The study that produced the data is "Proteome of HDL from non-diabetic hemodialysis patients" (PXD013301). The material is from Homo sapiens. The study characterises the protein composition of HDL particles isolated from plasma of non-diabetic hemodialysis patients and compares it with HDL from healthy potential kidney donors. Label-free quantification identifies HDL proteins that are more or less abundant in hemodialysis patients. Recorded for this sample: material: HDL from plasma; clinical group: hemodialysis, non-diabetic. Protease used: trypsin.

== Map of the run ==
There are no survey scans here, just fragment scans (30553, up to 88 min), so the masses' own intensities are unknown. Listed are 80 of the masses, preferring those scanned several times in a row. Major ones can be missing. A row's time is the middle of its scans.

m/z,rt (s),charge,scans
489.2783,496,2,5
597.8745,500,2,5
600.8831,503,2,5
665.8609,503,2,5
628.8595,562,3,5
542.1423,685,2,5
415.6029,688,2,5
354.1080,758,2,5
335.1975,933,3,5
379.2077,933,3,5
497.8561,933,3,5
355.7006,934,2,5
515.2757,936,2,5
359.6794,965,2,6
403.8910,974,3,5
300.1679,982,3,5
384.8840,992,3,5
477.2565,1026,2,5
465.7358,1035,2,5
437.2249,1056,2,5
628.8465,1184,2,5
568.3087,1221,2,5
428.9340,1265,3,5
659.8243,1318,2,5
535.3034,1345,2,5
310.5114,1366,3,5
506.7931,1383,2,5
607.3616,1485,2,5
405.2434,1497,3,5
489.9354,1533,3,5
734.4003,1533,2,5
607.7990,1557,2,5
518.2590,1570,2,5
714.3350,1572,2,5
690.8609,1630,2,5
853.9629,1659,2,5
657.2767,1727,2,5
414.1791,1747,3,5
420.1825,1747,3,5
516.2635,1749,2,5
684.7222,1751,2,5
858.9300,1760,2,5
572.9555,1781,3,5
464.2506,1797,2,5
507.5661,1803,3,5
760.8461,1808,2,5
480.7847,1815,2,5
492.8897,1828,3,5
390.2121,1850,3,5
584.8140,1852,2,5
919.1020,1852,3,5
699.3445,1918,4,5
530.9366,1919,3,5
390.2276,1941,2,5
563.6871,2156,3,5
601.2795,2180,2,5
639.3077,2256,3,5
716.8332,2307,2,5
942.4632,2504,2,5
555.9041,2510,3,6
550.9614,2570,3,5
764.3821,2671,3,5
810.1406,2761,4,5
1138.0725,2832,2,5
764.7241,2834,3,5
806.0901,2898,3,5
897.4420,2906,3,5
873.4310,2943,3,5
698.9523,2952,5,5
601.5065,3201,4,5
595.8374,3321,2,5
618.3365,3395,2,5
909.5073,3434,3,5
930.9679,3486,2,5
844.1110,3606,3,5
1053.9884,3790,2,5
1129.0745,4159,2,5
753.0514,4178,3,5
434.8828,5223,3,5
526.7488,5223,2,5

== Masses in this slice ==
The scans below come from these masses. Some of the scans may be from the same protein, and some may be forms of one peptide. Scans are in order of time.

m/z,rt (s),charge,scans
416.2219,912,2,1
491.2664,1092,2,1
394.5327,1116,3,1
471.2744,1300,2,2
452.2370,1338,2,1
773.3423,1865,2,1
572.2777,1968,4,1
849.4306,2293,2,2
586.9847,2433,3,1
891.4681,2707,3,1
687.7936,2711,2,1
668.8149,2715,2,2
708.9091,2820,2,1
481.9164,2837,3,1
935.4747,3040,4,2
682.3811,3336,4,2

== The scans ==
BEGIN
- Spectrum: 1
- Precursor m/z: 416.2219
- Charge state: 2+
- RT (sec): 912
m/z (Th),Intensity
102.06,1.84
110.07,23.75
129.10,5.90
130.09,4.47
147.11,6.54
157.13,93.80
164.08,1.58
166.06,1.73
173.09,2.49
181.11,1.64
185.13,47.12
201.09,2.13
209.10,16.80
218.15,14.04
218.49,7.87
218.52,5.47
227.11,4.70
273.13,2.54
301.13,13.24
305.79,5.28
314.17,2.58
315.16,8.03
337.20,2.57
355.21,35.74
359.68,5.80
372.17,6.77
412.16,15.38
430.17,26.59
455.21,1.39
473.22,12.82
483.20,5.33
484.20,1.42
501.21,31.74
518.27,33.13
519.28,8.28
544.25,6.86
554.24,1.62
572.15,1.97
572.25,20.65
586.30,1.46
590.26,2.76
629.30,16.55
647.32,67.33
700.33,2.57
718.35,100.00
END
Annotated peaks:
718.35	y6
157.13	a2
647.32	y5
185.13	b2
355.21	y3
518.27	y4
501.21	internal-AEYH
430.17	internal-EYH
110.07	imm H
209.10	internal-HA
629.30	y5-H2O
412.16	internal-EYH-H2O
218.15	y2
301.13	internal-YH
315.16	y5-H2O++
372.17	internal-YHA
147.11	y1
129.10	y1-H2O
359.68	y6++
130.09	y1-NH3
314.17	b3
337.20	y3-H2O
273.13	internal-YH-CO
173.09	internal-AE-CO
201.09	internal-AE
102.06	imm E
181.11	internal-HA-CO
Best hit: LAEYHAK (confident, 99%)

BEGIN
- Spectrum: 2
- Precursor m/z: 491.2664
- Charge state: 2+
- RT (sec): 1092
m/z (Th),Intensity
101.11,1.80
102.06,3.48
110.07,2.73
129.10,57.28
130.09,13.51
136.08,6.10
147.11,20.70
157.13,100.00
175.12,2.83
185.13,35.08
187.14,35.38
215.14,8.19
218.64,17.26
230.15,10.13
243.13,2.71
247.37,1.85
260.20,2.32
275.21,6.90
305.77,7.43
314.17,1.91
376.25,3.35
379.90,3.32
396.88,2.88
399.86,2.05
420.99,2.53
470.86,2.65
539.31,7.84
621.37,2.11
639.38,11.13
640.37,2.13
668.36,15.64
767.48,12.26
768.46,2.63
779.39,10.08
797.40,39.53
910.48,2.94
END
Annotated peaks:
157.13	a2
129.10	y1-H2O
797.40	y6
185.13	b2
147.11	y1
668.36	y5
130.09	y1-NH3
230.15	internal-TK
779.39	y6-H2O
215.14	internal-LE-CO
539.31	y4
275.21	y2
136.08	imm Y
102.06	imm E
376.25	y3
910.48	y7
243.13	internal-LE
314.17	b3
101.11	imm K
Best hit: ALEEYTKK (confident, 99%)

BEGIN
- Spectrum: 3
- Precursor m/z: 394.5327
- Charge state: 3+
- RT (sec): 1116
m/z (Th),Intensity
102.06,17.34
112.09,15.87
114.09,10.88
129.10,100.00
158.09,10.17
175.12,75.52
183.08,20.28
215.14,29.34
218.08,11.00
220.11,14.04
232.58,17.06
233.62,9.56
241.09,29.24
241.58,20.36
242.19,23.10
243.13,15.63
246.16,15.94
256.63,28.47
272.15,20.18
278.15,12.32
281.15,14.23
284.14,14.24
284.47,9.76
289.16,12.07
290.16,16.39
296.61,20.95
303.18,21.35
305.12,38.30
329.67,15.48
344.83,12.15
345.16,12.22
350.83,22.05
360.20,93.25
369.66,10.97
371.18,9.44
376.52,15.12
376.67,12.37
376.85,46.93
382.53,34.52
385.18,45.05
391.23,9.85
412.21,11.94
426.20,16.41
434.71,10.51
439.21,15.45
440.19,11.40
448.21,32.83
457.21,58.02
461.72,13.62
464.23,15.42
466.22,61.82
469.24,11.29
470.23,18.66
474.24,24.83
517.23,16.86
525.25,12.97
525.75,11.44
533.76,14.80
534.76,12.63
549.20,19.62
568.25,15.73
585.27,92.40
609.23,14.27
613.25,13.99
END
Annotated peaks:
360.20	y4
175.12	y1
466.22	internal-ALKE(al)
457.21	y5-NH3
305.12	y6-H2O++
215.14	a2
474.24	y5
303.18	y3
470.23	y9++
102.06	imm E
426.20	y8-NH3++
246.16	y2
112.09	imm R-NH3
243.13	b2
609.23	y6-H2O
461.72	y9-NH3++
534.76	y10++
525.75	y10-H2O++
369.66	y7-NH3++
434.71	y8++
158.09	y1-NH3
Best hit: LEALKENGGAR plus an aluminium ion in place of three protons (+23.958 Da), site not determined (fairly confident, 90%)

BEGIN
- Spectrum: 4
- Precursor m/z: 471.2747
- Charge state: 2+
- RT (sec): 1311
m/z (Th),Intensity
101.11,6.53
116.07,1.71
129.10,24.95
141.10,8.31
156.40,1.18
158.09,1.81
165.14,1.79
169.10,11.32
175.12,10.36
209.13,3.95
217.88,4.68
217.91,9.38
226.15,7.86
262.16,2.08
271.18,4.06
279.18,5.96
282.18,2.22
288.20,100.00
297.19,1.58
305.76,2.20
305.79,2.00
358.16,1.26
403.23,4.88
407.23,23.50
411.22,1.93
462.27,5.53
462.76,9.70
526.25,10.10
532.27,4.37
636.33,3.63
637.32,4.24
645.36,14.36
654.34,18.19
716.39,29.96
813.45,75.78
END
Annotated peaks:
288.20	y2
813.45	y7
716.39	y6
407.23	y7++
654.34	b6
645.36	y5
169.10	internal-PA
175.12	y1
526.25	internal-PALED
462.76	precursor-NH3++
141.10	internal-PA-CO
226.15	b2
101.11	a1
279.18	b3-H2O
462.27	precursor-H2O++
403.23	y3
532.27	y4
637.32	b6-NH3
271.18	y2-NH3
209.13	b2-NH3
636.33	b6-H2O
282.18	internal-PAL
411.22	internal-PALE
158.09	y1-NH3
297.19	b3
358.16	internal-LED
Best hit: KPALEDLR (confident, 99%)

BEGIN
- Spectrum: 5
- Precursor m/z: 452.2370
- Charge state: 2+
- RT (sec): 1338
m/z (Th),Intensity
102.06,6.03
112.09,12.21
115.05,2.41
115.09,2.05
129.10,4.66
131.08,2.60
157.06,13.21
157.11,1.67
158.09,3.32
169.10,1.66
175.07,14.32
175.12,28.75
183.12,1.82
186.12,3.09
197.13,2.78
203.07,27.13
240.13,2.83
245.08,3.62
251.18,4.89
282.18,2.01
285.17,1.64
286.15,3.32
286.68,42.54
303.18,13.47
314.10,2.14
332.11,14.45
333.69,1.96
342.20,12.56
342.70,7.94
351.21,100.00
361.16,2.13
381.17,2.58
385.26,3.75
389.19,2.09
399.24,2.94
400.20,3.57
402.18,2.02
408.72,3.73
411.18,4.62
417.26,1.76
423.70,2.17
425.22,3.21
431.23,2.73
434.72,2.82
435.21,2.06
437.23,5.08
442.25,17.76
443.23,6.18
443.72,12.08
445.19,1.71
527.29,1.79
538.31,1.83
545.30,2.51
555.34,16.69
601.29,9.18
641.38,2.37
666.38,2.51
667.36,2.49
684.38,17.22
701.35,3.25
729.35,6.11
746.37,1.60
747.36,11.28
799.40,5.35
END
Annotated peaks:
351.21	y5++
286.68	y4++
175.12	y1
203.07	b2
442.25	y3-NH3
684.38	y5-NH3
555.34	y4-NH3
332.11	b3
175.07	a2
303.18	y2
342.20	y5-H2O++
112.09	imm R-NH3
443.72	precursor-NH3++
601.29	b5
342.70	y5-NH3++
443.23	precursor-H2O++
729.35	b6
102.06	imm E
799.40	y6-NH3
408.72	y6++
245.08	internal-DE
400.20	y6-NH3++
286.15	y2-NH3
158.09	y1-NH3
701.35	a6
314.10	b3-H2O
527.29	internal-ELRQ
445.19	b4
157.11	y1-H2O
285.17	y2-H2O
Best hit: SDELRQR (confident, 99%)

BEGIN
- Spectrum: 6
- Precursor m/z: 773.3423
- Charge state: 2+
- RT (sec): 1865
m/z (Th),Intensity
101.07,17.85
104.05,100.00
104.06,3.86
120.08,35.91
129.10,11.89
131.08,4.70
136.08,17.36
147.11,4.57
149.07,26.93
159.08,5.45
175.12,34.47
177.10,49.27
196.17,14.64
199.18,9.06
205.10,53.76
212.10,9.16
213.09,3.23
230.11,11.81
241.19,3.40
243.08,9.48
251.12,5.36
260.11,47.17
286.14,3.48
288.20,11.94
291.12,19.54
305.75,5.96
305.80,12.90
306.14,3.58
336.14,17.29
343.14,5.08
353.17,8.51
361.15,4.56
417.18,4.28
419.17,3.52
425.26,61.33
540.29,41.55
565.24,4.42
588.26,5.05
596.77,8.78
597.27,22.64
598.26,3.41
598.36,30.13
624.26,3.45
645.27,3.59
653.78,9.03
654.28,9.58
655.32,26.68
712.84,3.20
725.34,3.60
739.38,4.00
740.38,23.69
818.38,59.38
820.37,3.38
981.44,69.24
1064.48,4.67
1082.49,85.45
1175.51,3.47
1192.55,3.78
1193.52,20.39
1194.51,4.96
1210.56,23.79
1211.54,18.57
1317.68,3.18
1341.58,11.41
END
Annotated peaks:
104.05	imm M
1082.49	y8
981.44	y7
425.26	y3
818.38	y6
205.10	b2
177.10	a2
260.11	internal-MQ
540.29	y4
120.08	imm F
175.12	y1
655.32	y5
1210.56	y9
597.27	y9-NH3++
1193.52	y9-NH3
101.07	imm Q
136.08	imm Y
336.14	b3
288.20	y2
230.11	internal-QT
1341.58	y10
212.10	internal-QT-H2O
596.77	y9-H2O++
343.14	internal-MQT-H2O
1064.48	y8-H2O
361.15	internal-MQT
1192.55	y9-H2O
Best hit: GFMQTYYDDHLR (confident, 99%)

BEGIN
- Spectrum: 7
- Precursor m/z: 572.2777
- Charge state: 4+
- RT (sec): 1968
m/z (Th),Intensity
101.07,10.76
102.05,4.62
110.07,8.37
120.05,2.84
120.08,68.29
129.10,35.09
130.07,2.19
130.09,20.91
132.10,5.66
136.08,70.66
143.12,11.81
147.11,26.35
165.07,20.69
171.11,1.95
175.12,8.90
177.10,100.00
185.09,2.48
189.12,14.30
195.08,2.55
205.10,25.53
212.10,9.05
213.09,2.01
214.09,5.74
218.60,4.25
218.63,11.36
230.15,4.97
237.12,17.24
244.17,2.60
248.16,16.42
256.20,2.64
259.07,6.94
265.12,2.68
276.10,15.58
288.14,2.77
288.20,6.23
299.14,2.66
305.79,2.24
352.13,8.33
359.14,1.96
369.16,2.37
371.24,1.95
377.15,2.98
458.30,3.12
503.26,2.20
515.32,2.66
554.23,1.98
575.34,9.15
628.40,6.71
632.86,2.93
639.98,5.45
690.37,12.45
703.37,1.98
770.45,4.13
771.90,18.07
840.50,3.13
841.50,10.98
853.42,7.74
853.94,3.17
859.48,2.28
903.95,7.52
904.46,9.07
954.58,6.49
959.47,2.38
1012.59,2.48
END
Annotated peaks:
177.10	a2
136.08	imm Y
120.08	imm F
129.10	y1-H2O
147.11	y1
205.10	b2
130.09	y1-NH3
771.90	y13++
237.12	internal-TY-CO
248.16	y2
276.10	internal-M(ox)Q
690.37	y12++
143.12	internal-LG-CO
101.07	imm Q
575.34	y10++
904.46	y15++ M+1
110.07	imm H
352.13	b3
853.42	y14++
903.95	y15++
628.40	y6
230.15	y2-H2O
458.30	y4
377.15	internal-M(ox)QT
632.86	y11++
288.14	b3-CH4SO
265.12	internal-TY
515.32	y5
959.47	y16-NH3++
359.14	internal-M(ox)QT-H2O
171.11	internal-LG
Best hit: GFM(ox)QTYYDDHLRDLGPLTK (confident, 99%)

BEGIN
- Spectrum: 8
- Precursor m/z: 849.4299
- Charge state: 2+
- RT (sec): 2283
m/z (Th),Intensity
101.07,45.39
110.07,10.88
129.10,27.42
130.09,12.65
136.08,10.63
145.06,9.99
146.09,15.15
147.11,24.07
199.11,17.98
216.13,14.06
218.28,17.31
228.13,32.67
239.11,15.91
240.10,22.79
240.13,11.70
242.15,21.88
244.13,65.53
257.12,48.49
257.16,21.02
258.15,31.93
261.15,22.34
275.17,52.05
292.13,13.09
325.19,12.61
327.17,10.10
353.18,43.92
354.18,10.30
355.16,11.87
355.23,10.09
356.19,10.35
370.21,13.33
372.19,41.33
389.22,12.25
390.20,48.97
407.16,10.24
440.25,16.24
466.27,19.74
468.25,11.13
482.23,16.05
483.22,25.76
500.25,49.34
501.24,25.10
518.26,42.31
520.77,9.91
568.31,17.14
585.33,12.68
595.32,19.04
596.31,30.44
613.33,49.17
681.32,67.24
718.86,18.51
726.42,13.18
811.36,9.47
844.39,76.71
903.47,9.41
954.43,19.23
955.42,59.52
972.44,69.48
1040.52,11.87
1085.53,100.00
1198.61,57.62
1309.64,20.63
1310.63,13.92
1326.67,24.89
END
Annotated peaks:
1085.53	y8
844.39	y6
972.44	y7
681.32	y5
244.13	b3
955.42	y7-NH3
1198.61	y9
275.17	y2
500.25	b5
613.33	b6
390.20	y3
257.12	internal-QQ
101.07	imm Q
518.26	y4
372.19	b4
228.13	internal-VQ
258.15	y2-NH3
596.31	b6-NH3
129.10	y1-H2O
483.22	b5-NH3
1326.67	y10
147.11	y1
242.15	internal-QL
257.16	y2-H2O
1309.64	y10-NH3
954.43	y7-H2O
595.32	b6-H2O
718.86	y11-H2O++
482.23	b5-H2O
216.13	a3
370.21	internal-QQL
726.42	b7
292.13	internal-QY
585.33	a6
130.09	y1-NH3
355.16	b4-NH3
136.08	imm Y
356.19	internal-VQQ
354.18	b4-H2O
407.16	internal-YQD
355.23	internal-QLI
145.06	b2
Best hit: SGVQQLIQYYQDQK (confident, 99%)

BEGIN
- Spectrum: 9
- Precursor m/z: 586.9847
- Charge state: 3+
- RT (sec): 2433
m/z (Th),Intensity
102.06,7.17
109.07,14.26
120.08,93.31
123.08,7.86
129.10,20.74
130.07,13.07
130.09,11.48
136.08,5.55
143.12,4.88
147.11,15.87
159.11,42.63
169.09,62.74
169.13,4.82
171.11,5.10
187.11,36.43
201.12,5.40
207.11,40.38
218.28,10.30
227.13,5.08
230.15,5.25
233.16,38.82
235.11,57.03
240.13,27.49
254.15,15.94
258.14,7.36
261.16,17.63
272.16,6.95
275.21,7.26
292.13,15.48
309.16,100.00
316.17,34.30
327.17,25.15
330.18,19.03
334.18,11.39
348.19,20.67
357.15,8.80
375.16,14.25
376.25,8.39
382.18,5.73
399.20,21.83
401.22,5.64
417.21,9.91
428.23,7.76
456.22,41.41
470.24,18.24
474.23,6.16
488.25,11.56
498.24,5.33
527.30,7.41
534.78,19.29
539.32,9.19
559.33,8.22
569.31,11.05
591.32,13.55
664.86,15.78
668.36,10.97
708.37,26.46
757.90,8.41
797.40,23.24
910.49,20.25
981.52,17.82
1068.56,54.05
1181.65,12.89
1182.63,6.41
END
Annotated peaks: no assignments
Best hit: no peptide assigned

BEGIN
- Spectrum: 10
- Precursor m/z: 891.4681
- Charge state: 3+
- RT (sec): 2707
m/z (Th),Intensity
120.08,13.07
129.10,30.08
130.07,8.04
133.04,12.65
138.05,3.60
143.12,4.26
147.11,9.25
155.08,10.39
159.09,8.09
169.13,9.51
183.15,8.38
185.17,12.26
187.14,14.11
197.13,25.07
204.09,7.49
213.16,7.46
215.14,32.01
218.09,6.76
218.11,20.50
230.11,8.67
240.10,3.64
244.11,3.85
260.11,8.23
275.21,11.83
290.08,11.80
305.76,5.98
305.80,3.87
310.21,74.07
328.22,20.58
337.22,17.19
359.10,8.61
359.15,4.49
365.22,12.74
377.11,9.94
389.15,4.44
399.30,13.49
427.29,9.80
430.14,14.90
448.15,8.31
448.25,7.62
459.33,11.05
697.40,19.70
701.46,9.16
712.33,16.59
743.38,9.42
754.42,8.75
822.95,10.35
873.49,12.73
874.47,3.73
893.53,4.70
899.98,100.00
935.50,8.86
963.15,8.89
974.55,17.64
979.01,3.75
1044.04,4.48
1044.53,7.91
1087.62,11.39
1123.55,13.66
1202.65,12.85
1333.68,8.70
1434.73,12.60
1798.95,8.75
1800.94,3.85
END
Annotated peaks:
899.98	y17++
310.21	b3-H2O
215.14	b2
129.10	y1-H2O
197.13	b2-H2O
328.22	b3
974.55	y9
187.14	a2
1123.55	y21++
399.30	a4
1202.65	y11
365.22	internal-PGPI
873.49	y8
133.04	imm C(cam)
1434.73	y13
185.17	internal-LV-CO
275.21	y2
290.08	internal-C(cam)E
1087.62	y10
459.33	y4
155.08	internal-PG
822.95	y15++
377.11	internal-C(cam)ES
427.29	b4
147.11	y1
701.46	y6
935.50	y18++
1798.95	y17
1333.68	y12
359.10	internal-C(cam)ES-H2O
260.11	internal-VC(cam)
213.16	internal-LV
389.15	internal-VC(cam)E
979.01	y19++
Best hit: LTLVC(cam)ESAPGPITMDLTGDLEALKK (confident, 99%)

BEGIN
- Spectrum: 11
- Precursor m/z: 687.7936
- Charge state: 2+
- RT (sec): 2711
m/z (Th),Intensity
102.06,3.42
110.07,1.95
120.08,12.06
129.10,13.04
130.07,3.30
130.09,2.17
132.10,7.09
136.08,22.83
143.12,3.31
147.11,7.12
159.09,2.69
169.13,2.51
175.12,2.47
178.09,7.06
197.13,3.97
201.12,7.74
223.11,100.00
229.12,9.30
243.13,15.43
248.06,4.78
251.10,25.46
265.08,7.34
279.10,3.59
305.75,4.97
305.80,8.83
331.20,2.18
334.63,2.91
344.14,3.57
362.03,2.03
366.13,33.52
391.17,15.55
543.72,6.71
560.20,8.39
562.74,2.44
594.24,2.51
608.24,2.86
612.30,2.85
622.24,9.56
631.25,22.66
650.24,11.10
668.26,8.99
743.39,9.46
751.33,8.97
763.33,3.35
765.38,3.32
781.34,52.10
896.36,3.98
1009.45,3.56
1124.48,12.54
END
Annotated peaks:
223.11	a2
781.34	y8
366.13	b3
251.10	b2
136.08	imm Y
1124.48	y11
229.12	internal-DL
201.12	internal-SL
132.10	y1
896.36	y9
279.10	internal-YD
344.14	internal-DLD
1009.45	y10
763.33	y8-H2O
594.24	b5
Best hit: SYDLDPGAGSLEI, carrying a potassium ion in place of a proton (+37.956 Da) at an undetermined site (tentative, 40%)

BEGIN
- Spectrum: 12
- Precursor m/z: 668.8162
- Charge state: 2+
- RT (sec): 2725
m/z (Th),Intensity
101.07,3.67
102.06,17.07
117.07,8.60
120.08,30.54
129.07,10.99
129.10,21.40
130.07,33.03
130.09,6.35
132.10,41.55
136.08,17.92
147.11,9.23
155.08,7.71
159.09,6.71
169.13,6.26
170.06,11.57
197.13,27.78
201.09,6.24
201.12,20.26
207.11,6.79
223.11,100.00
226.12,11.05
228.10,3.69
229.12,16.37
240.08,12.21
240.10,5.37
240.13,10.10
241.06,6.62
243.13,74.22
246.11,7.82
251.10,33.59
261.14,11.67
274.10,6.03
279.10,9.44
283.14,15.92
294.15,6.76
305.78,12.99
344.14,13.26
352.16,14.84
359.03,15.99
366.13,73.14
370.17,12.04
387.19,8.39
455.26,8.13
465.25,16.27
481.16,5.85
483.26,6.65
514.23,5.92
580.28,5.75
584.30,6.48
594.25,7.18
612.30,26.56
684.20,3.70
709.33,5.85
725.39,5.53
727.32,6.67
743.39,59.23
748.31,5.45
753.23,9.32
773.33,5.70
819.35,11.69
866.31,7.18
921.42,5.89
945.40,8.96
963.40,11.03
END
Annotated peaks:
223.11	a2
243.13	y2-H2O
366.13	b3
743.39	y8
132.10	y1
251.10	b2
201.12	internal-SL
136.08	imm Y
102.06	imm E
229.12	internal-DL
283.14	internal-PGAG
344.14	internal-DLD
370.17	internal-PGAGS
819.35	b8
261.14	y2
226.12	internal-PGA
963.40	b10
129.07	internal-GA
279.10	internal-YD
945.40	b10-H2O
387.19	internal-GSLE
155.08	internal-PG
594.25	b5
483.26	internal-PGAGSL
725.39	y8-H2O
748.31	b7
101.07	internal-GA-CO
Best hit: SYDLDPGAGSLEI (confident, 99%)

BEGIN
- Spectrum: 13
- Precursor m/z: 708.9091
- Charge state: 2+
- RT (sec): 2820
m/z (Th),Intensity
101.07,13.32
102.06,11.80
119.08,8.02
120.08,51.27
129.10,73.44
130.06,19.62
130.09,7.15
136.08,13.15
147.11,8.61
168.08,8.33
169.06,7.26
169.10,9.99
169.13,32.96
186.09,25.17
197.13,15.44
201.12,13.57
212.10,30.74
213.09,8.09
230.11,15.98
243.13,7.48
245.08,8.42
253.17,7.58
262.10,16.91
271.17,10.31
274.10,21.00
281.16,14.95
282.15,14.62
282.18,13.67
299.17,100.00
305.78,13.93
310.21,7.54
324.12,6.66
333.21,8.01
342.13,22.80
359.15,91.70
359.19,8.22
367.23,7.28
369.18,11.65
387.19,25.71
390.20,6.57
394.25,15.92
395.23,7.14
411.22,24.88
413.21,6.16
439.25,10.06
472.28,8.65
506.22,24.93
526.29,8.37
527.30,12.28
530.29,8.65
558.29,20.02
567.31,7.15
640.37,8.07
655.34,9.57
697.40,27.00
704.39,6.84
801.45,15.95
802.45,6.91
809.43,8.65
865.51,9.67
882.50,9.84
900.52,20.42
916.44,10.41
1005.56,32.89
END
Annotated peaks:
299.17	b3
120.08	imm F
1005.56	y9
186.09	b2
394.25	b4-H2O
281.16	b3-H2O
101.07	a1
102.06	imm E
271.17	a3
439.25	internal-PVLE
809.43	y7
526.29	internal-PVLES
168.08	b2-H2O
333.21	y3
310.21	internal-LPV
169.06	b2-NH3
567.31	y5
395.23	b4-NH3
Best hit: QGLLPVLESFKVS (confident, 99%)

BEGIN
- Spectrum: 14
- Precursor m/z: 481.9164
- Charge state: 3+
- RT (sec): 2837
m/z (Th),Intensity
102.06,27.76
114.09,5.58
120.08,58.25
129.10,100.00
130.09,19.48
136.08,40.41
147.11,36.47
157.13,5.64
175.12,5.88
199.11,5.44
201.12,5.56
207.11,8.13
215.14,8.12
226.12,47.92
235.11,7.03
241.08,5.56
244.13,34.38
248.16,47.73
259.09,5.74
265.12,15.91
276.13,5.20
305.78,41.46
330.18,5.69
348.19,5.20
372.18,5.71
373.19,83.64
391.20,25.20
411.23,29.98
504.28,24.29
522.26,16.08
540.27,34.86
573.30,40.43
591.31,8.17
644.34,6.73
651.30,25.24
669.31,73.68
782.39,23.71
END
Annotated peaks:
129.10	a1
373.19	b3-H2O
669.31	y5
120.08	imm F
226.12	b2-H2O
248.16	y2
573.30	b5-H2O
136.08	imm Y
147.11	y1
540.27	y4
244.13	b2
411.23	y3
102.06	imm E
651.30	y5-H2O
391.20	b3
504.28	b4
782.39	y6
130.09	y1-NH3
522.26	y4-H2O
265.12	internal-YT
591.31	b5
207.11	internal-SF-CO
235.11	internal-SF
644.34	b6-H2O
259.09	internal-EE
372.18	internal-LEE
330.18	internal-SFL-H2O
201.12	internal-LS
348.19	internal-SFL
Best hit: (cam)-VSFLSALEEYTK (leaning, 75%)

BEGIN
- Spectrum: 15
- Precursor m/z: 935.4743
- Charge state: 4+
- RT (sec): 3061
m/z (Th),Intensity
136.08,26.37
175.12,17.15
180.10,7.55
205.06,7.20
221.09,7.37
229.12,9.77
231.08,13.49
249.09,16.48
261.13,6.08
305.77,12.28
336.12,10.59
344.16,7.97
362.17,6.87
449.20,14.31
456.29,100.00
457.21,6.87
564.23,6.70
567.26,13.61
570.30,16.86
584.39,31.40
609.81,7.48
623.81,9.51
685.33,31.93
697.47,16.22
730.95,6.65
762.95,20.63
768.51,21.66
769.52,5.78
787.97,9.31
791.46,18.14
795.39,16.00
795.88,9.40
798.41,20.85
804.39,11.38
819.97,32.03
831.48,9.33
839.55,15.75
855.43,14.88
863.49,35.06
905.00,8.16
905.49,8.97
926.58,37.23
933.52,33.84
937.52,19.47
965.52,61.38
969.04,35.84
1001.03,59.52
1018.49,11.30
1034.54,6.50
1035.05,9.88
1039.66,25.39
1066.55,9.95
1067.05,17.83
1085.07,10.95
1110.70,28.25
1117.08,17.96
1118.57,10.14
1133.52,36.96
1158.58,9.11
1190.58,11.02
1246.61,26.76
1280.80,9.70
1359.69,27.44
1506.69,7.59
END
Annotated peaks:
456.29	y4
965.52	y20++
1001.03	y21++
926.58	y9
1133.52	b11
685.33	b7
584.39	y5
1110.70	y11
1359.69	b13
1246.61	b12
136.08	imm Y
1039.66	y10
768.51	y7
798.41	b8
1117.08	y23++
1067.05	y22++ M+1
175.12	y1
570.30	b6
249.09	internal-M(ox)T
697.47	y6
795.39	b15-H2O++
839.55	y8
855.43	b9
449.20	internal-DLGY
567.26	b11++
231.08	internal-M(ox)T-H2O
804.39	b15++
1018.49	b10
1190.58	y24++
336.12	internal-GYD
1118.57	y33+++
1066.55	y22++
229.12	internal-ID
1280.80	y13
623.81	b12++
795.88	b15-NH3++
344.16	internal-LM(ox)T-H2O
221.09	internal-GY
362.17	internal-LM(ox)T
457.21	b5
261.13	internal-LM(ox)
Best hit: GRDGAIDLGYDLLM(ox)TMAGMSGGPM(diox)GLAISAALKPALR (tentative, 40%); alternatively GRDGAIDLGYDLLM(ox)TMAGM(diox)SGGPMGLAISAALKPALR (doubtful, 30%); alternatively GRDGAIDLGYDLLMTMAGM(diox)SGGPM(ox)GLAISAALKPALR (doubtful, 10%)

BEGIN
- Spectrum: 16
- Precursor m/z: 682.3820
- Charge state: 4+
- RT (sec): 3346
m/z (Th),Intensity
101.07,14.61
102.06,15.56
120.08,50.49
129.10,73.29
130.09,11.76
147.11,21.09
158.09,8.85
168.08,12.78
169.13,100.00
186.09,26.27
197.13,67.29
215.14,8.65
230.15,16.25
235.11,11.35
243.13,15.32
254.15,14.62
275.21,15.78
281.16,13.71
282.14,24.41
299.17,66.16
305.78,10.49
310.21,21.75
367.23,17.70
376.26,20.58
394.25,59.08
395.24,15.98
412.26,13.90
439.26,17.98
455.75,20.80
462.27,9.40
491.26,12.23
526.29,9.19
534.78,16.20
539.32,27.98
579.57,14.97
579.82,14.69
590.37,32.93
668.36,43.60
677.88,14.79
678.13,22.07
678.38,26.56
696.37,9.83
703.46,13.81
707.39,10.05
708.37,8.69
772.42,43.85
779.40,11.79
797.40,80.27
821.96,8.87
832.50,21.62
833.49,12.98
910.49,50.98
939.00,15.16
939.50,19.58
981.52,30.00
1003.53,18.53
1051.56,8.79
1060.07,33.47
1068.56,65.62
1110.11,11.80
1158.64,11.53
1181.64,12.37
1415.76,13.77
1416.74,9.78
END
Compared with scan 2, the neutral mass is about 1744.98 Da heavier. The peaks in common include that scan's y1, y2, y3, y4, y5, y6 and y7.
Annotated peaks:
169.13	internal-PV-CO
797.40	y6
129.10	y1-H2O
197.13	internal-PV
299.17	b3
1068.56	y9
394.25	b4-H2O
910.49	y7
120.08	imm F
772.42	y20+++
668.36	y5
1060.07	y18++
590.37	b6-H2O
981.52	y8
539.32	y4
678.38	precursor-NH3++++ M+1
186.09	b2
282.14	b3-NH3
678.13	precursor-NH3++++
310.21	internal-LPV
832.50	b8-H2O
147.11	y1
455.75	y7++
376.26	y3
939.50	y16++ M+1
1003.53	y17++
439.26	internal-PVLE
230.15	internal-TK
534.78	y9++
275.21	y2
102.06	imm E
243.13	internal-LE
939.00	y16++
677.88	precursor-H2O++++
101.07	a1
412.26	b4
281.16	b3-H2O
168.08	b2-H2O
1181.64	y10
491.26	y8++
779.40	y6-H2O
130.09	y1-NH3
235.11	internal-SF
462.27	internal-SFKV
821.96	y14++
158.09	a2
1051.56	y18-NH3++
708.37	y12++
215.14	internal-LE-CO
Best hit: QGLLPVLESFKVSFLSALEEYTKK (confident, 99%)

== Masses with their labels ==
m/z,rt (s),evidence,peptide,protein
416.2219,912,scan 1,LAEYHAK,APOA1
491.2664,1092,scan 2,ALEEYTKK,APOA1
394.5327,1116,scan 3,"LEALKENGGAR plus an aluminium ion in place of three protons (+23.958 Da), site not determined",APOA1
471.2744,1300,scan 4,KPALEDLR,APOA1
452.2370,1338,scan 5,SDELRQR,APOA1
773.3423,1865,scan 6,GFMQTYYDDHLR,APOC4
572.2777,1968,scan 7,GFM(ox)QTYYDDHLRDLGPLTK,APOC4
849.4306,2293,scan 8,SGVQQLIQYYQDQK,APOF
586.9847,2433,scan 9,no label,-
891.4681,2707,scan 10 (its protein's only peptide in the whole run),LTLVC(cam)ESAPGPITMDLTGDLEALKK,ARHGDIB (rests on one peptide)
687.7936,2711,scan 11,"SYDLDPGAGSLEI plus a potassium ion in place of a proton (+37.956 Da), site not determined (only a guess)","APOF, if the peptide is right"
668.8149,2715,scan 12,SYDLDPGAGSLEI,APOF
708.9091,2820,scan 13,QGLLPVLESFKVS,APOA1
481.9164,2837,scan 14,(cam)-VSFLSALEEYTK (uncertain),"APOA1, if the peptide is right"
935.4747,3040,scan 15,GRDGAIDLGYDLLM(ox)TMAGMSGGPM(diox)GLAISAALKPALR (site uncertain),APOF
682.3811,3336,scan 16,QGLLPVLESFKVSFLSALEEYTKK,APOA1

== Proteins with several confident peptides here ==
- Scans 1, 2, 3, 4, 5, 13 and 16: 7 peptides of Apolipoprotein A-I (APOA1, P02647). These scans cover residues 191-197, 202-219 and 232-263 of its 267 residues. Scan 14 may belong here too.
- Scans 6 and 7: 2 peptides of Apolipoprotein C-IV (APOC4, P55056). These scans cover residues 80-98 of its 127 residues.
- Scans 8, 12 and 15: 3 peptides of Apolipoprotein F (APOF, Q13790). These scans cover residues 214-264 and 314-326 of its 326 residues. Scan 11 may belong here too.